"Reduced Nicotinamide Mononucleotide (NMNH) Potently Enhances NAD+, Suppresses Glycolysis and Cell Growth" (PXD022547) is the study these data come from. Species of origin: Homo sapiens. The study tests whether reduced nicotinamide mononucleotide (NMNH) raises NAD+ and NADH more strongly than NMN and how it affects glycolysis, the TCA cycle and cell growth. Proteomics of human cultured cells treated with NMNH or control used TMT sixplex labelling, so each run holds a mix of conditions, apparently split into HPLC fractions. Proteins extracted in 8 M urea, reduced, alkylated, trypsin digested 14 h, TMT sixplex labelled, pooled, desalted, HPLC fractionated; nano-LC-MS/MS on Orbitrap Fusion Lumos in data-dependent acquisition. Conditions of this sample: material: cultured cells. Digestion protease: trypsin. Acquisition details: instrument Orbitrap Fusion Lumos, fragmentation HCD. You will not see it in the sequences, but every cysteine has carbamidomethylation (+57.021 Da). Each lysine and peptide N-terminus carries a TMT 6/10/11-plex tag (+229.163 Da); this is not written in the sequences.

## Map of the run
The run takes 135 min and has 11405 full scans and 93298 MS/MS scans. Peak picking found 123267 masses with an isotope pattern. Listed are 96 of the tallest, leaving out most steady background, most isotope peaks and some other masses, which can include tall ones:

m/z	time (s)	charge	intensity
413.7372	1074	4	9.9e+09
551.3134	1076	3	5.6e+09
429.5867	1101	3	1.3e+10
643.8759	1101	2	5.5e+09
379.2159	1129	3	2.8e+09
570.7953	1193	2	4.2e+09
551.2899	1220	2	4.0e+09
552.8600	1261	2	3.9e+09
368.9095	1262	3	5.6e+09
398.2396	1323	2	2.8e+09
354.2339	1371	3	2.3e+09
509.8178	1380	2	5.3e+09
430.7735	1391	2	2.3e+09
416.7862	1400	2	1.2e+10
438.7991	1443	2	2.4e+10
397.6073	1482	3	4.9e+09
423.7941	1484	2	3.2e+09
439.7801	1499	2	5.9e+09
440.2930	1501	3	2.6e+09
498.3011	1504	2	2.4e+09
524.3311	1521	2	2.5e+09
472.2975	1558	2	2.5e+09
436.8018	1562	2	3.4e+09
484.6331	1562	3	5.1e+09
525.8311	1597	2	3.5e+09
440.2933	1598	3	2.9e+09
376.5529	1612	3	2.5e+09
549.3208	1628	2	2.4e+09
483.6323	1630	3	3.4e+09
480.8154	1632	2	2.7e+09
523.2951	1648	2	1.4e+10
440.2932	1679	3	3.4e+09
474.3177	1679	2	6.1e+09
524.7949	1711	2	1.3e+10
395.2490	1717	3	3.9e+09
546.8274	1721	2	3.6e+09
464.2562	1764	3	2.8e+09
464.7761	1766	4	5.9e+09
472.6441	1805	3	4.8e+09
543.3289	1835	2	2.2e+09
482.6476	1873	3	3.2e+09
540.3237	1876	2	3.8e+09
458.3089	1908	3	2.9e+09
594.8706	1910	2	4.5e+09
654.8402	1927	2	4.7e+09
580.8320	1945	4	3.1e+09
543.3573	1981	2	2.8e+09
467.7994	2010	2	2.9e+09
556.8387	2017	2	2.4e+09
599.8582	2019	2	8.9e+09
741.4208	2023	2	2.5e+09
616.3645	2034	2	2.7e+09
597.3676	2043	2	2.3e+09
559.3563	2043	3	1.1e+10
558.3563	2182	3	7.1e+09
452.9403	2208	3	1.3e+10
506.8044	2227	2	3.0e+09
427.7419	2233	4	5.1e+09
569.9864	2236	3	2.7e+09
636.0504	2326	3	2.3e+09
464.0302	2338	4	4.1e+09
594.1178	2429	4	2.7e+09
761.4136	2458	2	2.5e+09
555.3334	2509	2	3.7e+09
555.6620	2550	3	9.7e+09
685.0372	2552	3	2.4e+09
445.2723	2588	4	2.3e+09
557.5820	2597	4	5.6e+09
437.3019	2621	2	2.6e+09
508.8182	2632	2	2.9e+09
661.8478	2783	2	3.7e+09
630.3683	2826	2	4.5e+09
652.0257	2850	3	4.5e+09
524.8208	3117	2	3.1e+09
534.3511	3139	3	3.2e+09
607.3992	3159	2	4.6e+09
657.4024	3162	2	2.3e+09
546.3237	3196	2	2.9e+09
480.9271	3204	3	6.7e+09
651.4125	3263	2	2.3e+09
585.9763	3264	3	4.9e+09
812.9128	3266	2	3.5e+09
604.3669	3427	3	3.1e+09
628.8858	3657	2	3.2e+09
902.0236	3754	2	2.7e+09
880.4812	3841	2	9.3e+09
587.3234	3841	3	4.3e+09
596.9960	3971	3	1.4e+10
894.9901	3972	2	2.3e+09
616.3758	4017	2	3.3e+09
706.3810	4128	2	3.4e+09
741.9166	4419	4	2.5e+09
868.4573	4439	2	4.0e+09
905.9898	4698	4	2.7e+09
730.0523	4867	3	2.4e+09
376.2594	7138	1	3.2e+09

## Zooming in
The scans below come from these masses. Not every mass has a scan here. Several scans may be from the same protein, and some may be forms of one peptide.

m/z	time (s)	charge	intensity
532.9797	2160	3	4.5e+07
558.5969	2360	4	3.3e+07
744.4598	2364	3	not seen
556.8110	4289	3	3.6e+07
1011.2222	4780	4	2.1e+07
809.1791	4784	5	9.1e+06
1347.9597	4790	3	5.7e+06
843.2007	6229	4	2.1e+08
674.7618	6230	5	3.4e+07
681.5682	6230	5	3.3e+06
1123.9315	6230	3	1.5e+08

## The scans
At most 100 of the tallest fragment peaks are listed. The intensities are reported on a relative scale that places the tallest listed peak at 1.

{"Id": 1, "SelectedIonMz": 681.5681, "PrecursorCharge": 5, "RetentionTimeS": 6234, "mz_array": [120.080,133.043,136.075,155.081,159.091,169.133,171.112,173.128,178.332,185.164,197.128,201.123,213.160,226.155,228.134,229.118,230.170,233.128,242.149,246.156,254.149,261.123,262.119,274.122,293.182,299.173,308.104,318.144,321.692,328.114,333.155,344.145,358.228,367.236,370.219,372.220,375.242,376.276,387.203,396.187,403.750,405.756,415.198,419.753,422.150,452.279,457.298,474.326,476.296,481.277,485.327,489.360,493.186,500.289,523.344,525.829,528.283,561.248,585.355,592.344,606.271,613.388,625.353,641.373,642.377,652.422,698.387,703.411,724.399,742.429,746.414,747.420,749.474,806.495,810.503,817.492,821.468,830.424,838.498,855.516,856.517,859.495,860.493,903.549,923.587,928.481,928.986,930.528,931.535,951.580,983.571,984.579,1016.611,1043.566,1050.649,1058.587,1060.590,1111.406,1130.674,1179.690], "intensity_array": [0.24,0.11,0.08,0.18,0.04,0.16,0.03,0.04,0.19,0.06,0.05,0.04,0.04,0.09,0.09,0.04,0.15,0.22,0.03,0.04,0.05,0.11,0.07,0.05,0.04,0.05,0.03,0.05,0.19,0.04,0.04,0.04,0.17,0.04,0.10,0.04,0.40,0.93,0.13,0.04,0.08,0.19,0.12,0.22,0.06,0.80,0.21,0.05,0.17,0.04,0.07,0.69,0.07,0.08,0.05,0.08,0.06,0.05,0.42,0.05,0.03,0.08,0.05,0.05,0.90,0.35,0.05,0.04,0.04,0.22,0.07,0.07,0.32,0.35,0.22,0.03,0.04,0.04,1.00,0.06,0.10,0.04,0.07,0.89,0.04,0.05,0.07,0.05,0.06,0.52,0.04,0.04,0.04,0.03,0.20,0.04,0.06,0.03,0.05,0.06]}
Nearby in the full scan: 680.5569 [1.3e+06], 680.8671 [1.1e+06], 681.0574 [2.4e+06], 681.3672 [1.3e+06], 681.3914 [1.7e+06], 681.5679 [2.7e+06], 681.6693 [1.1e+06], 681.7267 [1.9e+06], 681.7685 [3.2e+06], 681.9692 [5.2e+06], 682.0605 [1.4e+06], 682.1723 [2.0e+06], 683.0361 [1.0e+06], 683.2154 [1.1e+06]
Possible identities:
1. QVQGPVLVEDTCLCFNALGGLPGPYIK: 99%
From: Inosine triphosphate pyrophosphatase (ITPA, Q9BY32)
Interpreted peaks: 838.498 b6+, 376.276 y1+, 642.377 b4+, 903.549 y6+, 452.279 y6++, 489.360 y2+, 951.580 b7+, 585.355 b3+, 375.242 y4++, 806.495 y5+, 652.422 y3+, 749.474 y4+, 120.080 immonium F, 810.503 a6+, 233.128 PY-CO internal, 457.298 b2+, 1050.649 b8+, 155.081 GP internal, 358.228 b1+, 169.133 PV-CO internal, 230.170 whole tag, 415.198 PGPY internal, 261.123 PY internal, 133.043 immonium C(cam), 228.134 VQ internal, 403.750 y5++, 136.075 immonium Y, 493.186 CFNA internal, 262.119 FN internal, 185.164 VL-CO internal, 422.150 CFN internal, 1179.690 b9+, 528.283 PGPYI internal, 318.144 GPY internal, 1130.674 y9+, 254.149 GPV internal, 625.353 b4-NH3+, 197.128 PV internal, 274.122 CL internal, 299.173 NAL internal, 229.118 VE internal, 201.123 VE-CO internal, 344.145 VED internal, 821.468 b6-NH3+, 213.160 VL internal, 333.155 FNA internal, 367.236 GPVL internal, 923.587 a7+, 171.112 LG internal, 242.149 ALG internal, 308.104 CF internal

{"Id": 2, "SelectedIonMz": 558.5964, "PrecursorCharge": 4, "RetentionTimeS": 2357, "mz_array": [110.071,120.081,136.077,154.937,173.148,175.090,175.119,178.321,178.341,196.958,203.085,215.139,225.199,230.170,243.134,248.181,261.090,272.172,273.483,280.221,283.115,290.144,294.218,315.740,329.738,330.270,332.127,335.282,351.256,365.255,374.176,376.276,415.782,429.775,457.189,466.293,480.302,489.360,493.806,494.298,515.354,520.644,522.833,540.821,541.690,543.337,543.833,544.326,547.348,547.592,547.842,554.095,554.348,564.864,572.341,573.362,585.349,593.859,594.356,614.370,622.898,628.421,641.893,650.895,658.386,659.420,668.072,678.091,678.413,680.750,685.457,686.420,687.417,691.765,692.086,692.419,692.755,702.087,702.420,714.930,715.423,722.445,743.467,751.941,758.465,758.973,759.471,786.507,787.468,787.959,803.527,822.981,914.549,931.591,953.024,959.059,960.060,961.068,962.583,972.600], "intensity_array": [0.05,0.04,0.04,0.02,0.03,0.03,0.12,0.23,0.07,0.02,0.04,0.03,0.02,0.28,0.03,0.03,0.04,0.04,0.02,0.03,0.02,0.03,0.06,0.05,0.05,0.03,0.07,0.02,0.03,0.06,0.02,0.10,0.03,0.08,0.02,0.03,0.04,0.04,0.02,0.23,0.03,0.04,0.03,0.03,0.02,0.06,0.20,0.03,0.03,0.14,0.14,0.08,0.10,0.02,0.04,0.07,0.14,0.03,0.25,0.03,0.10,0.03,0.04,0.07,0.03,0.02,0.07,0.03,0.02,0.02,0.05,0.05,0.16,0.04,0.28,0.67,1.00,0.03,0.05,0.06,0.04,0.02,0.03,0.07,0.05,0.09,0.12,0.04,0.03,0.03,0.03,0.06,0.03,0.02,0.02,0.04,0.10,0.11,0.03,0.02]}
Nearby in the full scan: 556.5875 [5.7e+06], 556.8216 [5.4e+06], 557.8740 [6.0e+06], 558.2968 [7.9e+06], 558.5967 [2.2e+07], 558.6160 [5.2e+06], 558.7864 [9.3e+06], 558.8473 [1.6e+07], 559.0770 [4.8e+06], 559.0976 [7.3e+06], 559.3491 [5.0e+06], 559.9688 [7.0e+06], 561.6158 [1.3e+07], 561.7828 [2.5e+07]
Possible identities:
1. KAAEEVTLQTGIKR: 99%
From: Methionine synthase (MTR, Q99707)
Interpreted peaks: 230.170 whole tag, 594.356 b7++, 494.298 b5++, 543.833 b6++, 687.417 y10++, 585.349 b7-H2O++, 175.119 y1+, 622.898 y9++, 554.348 precursor-NH3++++, 554.095 precursor-H2O++++, 429.775 b4++, 650.895 b8++, 573.362 y8++, 751.941 y11++, 365.255 b3++, 822.981 y13++, 294.218 b1++, 714.930 b9++, 686.420 b13+++, 329.738 b2++, 685.457 y4-NH3+, 641.893 b8-H2O++, 786.507 y5-NH3+, 787.468 y12++, 522.833 y7++, 515.354 y2-NH3+, 914.549 y6-NH3+, 803.527 y5+, 466.293 y6++, 678.413 y10-H2O++, 931.591 y6+

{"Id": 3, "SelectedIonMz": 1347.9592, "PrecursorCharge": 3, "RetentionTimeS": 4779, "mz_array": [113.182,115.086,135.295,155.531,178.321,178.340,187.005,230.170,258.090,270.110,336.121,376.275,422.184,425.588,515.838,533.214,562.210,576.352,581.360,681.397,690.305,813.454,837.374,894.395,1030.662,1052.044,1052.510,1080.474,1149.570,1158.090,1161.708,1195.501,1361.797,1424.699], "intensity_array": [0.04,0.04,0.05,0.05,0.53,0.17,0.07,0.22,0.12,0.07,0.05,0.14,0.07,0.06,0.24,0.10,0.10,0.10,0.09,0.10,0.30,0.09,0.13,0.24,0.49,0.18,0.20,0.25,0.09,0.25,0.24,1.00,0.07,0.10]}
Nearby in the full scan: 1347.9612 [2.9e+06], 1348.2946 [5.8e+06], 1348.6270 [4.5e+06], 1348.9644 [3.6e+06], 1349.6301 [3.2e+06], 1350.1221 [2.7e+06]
Possible identities:
1. GCQDFGWDPCFQPDGYEQTYAEMPKAEK: 90%
From: Inosine triphosphate pyrophosphatase (ITPA, Q9BY32)
Interpreted peaks: 1195.501 b8+, 1030.662 y5+, 690.305 b4+, 1158.090 y16++, 1080.474 b7+, 894.395 b6+, 1161.708 y6+, 515.838 y5++, 230.170 whole tag, 1052.044 y14++, 376.275 y1+, 837.374 b5+, 258.090 PC internal, 533.214 PCFQ internal, 576.352 y3+, 562.210 PDGYE internal, 681.397 y8++, 581.360 y6++, 813.454 y10++, 1149.570 y16-NH3++, 1361.797 y8+, 270.110 PDG internal, 336.121 DGY internal

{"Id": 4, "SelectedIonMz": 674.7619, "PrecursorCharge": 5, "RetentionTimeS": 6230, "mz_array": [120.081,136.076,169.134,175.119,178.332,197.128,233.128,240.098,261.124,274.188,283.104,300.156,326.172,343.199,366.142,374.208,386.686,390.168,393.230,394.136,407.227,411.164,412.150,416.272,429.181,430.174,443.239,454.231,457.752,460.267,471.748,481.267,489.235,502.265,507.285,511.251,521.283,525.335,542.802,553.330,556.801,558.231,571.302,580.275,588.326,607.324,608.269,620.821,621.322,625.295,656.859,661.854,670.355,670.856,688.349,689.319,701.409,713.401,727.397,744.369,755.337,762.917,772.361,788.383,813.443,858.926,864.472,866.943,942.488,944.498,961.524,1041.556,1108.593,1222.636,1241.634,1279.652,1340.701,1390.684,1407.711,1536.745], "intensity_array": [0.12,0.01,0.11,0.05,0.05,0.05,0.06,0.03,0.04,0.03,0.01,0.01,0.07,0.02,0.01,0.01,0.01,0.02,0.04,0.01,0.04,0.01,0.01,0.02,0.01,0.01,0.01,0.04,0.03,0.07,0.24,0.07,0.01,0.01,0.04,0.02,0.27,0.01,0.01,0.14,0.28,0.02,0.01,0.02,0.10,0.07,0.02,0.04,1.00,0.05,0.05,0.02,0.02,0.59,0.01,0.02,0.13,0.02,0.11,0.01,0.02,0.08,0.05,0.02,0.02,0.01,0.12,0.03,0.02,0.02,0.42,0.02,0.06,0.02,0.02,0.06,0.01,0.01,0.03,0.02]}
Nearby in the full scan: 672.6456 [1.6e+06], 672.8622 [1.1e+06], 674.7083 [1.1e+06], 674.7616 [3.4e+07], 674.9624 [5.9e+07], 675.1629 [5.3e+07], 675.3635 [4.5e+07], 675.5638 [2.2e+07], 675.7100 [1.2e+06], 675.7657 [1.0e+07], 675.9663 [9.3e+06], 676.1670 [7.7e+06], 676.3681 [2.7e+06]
Possible identities:
1. SVHPYEVAEVIALPVEQGNFPYLQWVR: 99%
From: Protein CutA (CUTA, O60888)
Interpreted peaks: 621.322 b9++, 670.856 b10++, 961.524 y7+, 556.801 b8++, 521.283 b7++, 471.748 b6++, 553.330 b3+, 701.409 y5+, 120.081 immonium F, 864.472 y6+, 169.134 PV-CO internal, 727.397 b11++, 588.326 y4+, 762.917 b12++, 460.267 y3+, 481.267 y7++, 326.172 PVE internal, 1279.652 y10+, 1108.593 y8+, 233.128 PY-CO internal, 197.128 PV internal, 625.295 PVEQGN internal, 175.119 y1+, 454.231 PVEQ internal, 261.124 PY internal, 407.227 b5++, 1407.711 y11+, 274.188 y2+, 866.943 y14++, 942.488 b6+, 416.272 b2+, 1222.636 y9+, 390.168 PYE internal, 1041.556 b7+, 661.854 b10-H2O++, 944.498 y7-NH3+, 511.251 PVEQG internal, 1241.634 b9+, 813.443 b5+, 502.265 PYLQ internal, 136.076 immonium Y, 489.235 PYEV internal, 525.335 a3+, 1340.701 b10+, 571.302 y4-NH3+, 300.156 EVA internal, 688.349 PYLQW internal, 1390.684 y11-NH3+, 374.208 PYL internal, 443.239 y3-NH3+

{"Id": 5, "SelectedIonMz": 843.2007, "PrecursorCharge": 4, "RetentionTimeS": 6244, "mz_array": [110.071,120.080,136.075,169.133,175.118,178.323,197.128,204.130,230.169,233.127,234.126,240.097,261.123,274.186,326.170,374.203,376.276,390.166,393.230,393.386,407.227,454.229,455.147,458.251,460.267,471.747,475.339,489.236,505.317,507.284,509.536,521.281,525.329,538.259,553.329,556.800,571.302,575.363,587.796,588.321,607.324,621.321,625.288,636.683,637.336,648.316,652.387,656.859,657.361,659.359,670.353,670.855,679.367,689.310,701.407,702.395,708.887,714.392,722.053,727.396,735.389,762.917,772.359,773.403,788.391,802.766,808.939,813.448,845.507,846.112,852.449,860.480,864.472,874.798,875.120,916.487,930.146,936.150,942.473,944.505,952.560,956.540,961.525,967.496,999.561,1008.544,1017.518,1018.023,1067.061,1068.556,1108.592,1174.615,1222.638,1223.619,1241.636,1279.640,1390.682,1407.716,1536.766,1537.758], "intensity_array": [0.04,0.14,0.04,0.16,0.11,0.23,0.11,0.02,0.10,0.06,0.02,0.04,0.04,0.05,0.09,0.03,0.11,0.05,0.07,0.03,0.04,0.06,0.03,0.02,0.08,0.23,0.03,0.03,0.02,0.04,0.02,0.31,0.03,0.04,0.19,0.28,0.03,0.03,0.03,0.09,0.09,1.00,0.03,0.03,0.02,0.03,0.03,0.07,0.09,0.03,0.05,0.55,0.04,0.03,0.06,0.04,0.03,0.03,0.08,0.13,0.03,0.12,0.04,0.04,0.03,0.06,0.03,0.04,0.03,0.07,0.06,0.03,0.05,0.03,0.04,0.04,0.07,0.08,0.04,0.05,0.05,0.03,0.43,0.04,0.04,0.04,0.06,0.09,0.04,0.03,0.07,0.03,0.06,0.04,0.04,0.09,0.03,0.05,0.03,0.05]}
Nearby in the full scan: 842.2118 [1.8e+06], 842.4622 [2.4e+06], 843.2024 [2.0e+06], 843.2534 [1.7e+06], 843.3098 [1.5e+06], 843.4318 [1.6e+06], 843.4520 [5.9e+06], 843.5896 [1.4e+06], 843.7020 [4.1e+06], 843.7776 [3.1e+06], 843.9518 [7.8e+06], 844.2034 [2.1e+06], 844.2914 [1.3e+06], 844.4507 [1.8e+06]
Same neutral mass as scan 4, at another charge and at about the same time. The peaks in common include scan 4's y3+, y4+, y5+, y6+, y7+, y8+, y9+ and y11+.
Possible identities:
1. SVHPYEVAEVIALPVEQGNFPYLQWVR: 99%
From: Protein CutA (CUTA, O60888)
Interpreted peaks: 621.321 b9++, 670.855 b10++, 961.525 y7+, 521.281 b7++, 556.800 b8++, 471.747 b6++, 553.329 b3+, 169.133 PV-CO internal, 120.080 immonium F, 727.396 b11++, 762.917 b12++, 175.118 y1+, 197.128 PV internal, 230.169 whole tag, 588.321 y4+, 326.170 PVE internal, 460.267 y3+, 1108.592 y8+, 233.127 PY-CO internal, 701.407 y5+, 454.229 PVEQ internal, 1222.638 y9+, 944.505 y7-NH3+, 390.166 PYE internal, 1407.716 y11+, 864.472 y6+, 1537.758 y12+ 13C, 274.186 y2+, 110.071 immonium H, 136.075 immonium Y, 261.123 PY internal, 407.227 b5++, 1223.619 b9-H2O+, 813.448 b5+, 1241.636 b9+, 489.236 PYEV internal, 689.310 PYEVAE internal, 1390.682 y11-NH3+, 525.329 a3+, 1536.766 y12+, 571.302 y4-NH3+

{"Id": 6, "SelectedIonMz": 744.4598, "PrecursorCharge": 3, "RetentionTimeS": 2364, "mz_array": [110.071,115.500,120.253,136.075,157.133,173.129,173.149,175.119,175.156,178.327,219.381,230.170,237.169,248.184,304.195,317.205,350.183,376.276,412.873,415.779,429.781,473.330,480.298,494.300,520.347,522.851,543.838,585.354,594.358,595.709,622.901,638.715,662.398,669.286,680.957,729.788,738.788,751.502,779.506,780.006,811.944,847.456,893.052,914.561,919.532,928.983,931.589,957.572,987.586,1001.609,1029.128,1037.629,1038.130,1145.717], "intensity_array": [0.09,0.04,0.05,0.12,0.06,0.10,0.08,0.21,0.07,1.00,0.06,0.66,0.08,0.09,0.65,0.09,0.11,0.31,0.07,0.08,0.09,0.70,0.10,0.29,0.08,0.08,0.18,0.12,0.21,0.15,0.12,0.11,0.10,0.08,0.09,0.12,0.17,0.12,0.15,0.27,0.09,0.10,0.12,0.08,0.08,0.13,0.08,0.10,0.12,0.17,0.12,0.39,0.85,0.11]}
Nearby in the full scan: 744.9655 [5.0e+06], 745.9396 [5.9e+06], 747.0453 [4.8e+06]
The same neutral mass as scan 2, in a different charge state and at about the same time. The peaks in common include that scan's b4++, b5++, b6++, b7++, y1+, y6+ and y9++.
Possible identities:
1. KAAEEVTLQTGIKR: 90%
From: Methionine synthase (MTR, Q99707)
Interpreted peaks: 230.170 whole tag, 494.300 b5++, 175.119 y1+, 594.358 b7++, 543.838 b6++, 738.788 precursor-NH3+++, 987.586 b5+, 622.901 y9++, 1029.128 b13++, 585.354 b7-H2O++, 1145.717 y8+, 429.781 b4++, 914.561 y6-NH3+, 931.589 y6+

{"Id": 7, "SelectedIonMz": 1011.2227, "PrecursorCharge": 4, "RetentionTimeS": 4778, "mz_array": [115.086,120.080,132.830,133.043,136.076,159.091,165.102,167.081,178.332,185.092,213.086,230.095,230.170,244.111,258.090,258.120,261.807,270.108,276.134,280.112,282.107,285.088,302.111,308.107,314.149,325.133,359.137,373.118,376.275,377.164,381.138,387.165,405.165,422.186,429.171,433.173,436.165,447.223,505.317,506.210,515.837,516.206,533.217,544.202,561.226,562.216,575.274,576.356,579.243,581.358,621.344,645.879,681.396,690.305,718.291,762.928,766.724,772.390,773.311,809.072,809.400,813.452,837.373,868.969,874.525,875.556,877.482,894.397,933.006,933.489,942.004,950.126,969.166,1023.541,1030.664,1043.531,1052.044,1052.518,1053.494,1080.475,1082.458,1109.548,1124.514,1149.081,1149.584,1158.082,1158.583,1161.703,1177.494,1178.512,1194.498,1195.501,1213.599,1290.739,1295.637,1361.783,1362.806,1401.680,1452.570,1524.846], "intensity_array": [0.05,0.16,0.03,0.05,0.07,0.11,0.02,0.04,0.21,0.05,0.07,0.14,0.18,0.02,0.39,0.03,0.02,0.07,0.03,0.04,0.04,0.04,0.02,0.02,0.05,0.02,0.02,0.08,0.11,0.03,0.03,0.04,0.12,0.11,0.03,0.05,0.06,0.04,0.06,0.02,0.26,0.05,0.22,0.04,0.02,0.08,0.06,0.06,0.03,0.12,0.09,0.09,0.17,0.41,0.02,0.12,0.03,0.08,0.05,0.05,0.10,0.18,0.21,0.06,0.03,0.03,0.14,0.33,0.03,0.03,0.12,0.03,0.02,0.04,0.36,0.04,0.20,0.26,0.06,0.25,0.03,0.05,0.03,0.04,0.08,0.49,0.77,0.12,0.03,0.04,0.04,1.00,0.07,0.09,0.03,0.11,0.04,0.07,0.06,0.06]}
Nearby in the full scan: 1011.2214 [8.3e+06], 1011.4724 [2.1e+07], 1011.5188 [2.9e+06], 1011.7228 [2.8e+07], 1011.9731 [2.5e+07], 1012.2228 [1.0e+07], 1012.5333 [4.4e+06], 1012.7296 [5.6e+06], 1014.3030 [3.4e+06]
Same neutral mass as scan 3, at another charge and at about the same time. Shared peaks include that scan's y5++, y6+, y6++, y8+, y8++, y10++, y14++ and y16++.
Possible identities:
1. GCQDFGWDPCFQPDGYEQTYAEMPKAEK: 99%
From: Inosine triphosphate pyrophosphatase (ITPA, Q9BY32)
Interpreted peaks: 1195.501 b8+, 1158.583 y16++ 13C, 1158.082 y16++, 690.305 b4+, 258.090 PC internal, 1030.664 y5+, 894.397 b6+, 515.837 y5++, 1080.475 b7+, 533.217 PCFQ internal, 837.373 b5+, 1052.044 y14++, 230.170 whole tag, 813.452 y10++, 681.396 y8++, 120.080 immonium F, 230.095 PC-CO internal, 877.482 y11++, 581.358 y6++, 1161.703 y6+, 942.004 y12++, 762.928 y9++, 376.275 y1+, 1361.783 y8+, 159.091 immonium W, 645.879 y7++, 1290.739 y7+, 772.390 y16+++, 562.216 PDGYE internal, 1149.584 y16-H2O++ 13C, 373.118 DPC internal, 270.108 PDG internal, 136.076 immonium Y, 1213.599 y17-NH3++, 213.086 DP internal, 868.969 y11-NH3++, 575.274 b3+, 1524.846 y9+, 576.356 y3+, 505.317 y2+, 436.165 CFQ internal, 1452.570 b10+, 433.173 PDGY internal, 1109.548 y15++, 133.043 immonium C(cam), 185.092 DP-CO internal, 280.112 CF-CO internal, 1023.541 y13++, 1149.081 y16-H2O++, 447.223 b2+, 1043.531 y14-NH3++, 1295.637 y18++, 1177.494 b8-H2O+, 933.006 y12-H2O++, 276.134 FQ internal, 933.489 y12-NH3++, 308.107 CF internal, 302.111 WD internal, 359.137 GWD internal

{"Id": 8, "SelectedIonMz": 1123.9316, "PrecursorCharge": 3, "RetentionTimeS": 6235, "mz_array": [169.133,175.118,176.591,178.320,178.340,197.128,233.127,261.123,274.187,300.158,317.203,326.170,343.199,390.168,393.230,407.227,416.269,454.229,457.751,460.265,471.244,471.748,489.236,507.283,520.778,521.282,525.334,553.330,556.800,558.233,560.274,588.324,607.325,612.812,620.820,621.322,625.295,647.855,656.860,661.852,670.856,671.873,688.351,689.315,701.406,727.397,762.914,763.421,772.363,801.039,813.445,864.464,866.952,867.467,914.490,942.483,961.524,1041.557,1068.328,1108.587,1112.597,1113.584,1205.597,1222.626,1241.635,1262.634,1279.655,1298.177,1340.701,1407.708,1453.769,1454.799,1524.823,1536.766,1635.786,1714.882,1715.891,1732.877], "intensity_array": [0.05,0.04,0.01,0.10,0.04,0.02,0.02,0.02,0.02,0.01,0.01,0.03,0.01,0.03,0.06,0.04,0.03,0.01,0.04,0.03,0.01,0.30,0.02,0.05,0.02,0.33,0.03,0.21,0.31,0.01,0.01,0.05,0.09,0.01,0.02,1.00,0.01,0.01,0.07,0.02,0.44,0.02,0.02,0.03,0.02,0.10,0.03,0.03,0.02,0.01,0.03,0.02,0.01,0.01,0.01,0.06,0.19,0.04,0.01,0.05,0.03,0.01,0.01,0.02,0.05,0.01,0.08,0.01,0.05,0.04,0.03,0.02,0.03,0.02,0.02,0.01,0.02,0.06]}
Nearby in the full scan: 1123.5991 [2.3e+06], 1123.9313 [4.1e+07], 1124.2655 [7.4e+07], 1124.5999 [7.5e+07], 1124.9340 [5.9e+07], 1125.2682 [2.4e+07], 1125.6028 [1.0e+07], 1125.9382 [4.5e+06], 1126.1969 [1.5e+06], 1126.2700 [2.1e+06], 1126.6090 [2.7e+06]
The same neutral mass as scan 4, at another charge and at about the same time. Recurring here: that scan's y5+, y6+, y7+, y8+, y9+, y10+, y11+ and y14++.
Possible identities:
1. SVHPYEVAEVIALPVEQGNFPYLQWVR: 99%
From: Protein CutA (CUTA, O60888)
Interpreted peaks: 621.322 b9++, 670.856 b10++, 521.282 b7++, 556.800 b8++, 471.748 b6++, 553.330 b3+, 961.524 y7+, 727.397 b11++, 1279.655 y10+, 1732.877 y14+, 942.483 b6+, 169.133 PV-CO internal, 1108.587 y8+, 1340.701 b10+, 1241.635 b9+, 588.324 y4+, 175.118 y1+, 1041.557 b7+, 407.227 b5++, 1407.708 y11+, 1112.597 b8+, 460.265 y3+, 416.269 b2+, 525.334 a3+, 689.315 PYEVAE internal, 813.445 b5+, 763.421 b12++ 13C, 1453.769 b11+, 390.168 PYE internal, 762.914 b12++, 1524.823 b12+, 326.170 PVE internal, 274.187 y2+, 197.128 PV internal, 661.852 b10-H2O++, 1536.766 y12+, 261.123 PY internal, 233.127 PY-CO internal, 489.236 PYEV internal, 701.406 y5+, 1715.891 y14-H2O+ 13C, 1222.626 y9+, 864.464 y6+, 914.490 y15-H2O++, 560.274 PYEVA internal, 454.229 PVEQ internal, 866.952 y14++, 300.158 EVA internal, 1205.597 y9-NH3+, 625.295 PVEQGN internal, 1714.882 y14-H2O+, 1262.634 y10-NH3+, 317.203 b1+

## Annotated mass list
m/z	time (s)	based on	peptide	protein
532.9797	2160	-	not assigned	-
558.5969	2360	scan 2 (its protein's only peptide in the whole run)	KAAEEVTLQTGIKR	MTR (rests on one peptide)
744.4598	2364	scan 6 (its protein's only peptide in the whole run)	KAAEEVTLQTGIKR	MTR (rests on one peptide)
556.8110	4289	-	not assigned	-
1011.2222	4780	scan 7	GCQDFGWDPCFQPDGYEQTYAEMPKAEK	ITPA
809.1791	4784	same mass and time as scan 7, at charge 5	GCQDFGWDPCFQPDGYEQTYAEMPKAEK	ITPA
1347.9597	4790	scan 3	GCQDFGWDPCFQPDGYEQTYAEMPKAEK	ITPA
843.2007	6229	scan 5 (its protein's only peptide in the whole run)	SVHPYEVAEVIALPVEQGNFPYLQWVR	CUTA (rests on one peptide)
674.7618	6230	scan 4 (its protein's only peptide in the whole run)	SVHPYEVAEVIALPVEQGNFPYLQWVR	CUTA (rests on one peptide)
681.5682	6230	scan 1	QVQGPVLVEDTCLCFNALGGLPGPYIK	ITPA
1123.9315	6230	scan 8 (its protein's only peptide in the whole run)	SVHPYEVAEVIALPVEQGNFPYLQWVR	CUTA (rests on one peptide)

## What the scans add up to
- Scans 1, 3 and 7: 2 peptides of Inosine triphosphate pyrophosphatase (ITPA, Q9BY32). These scans cover residues 63-89 and 145-172 of its 194 residues.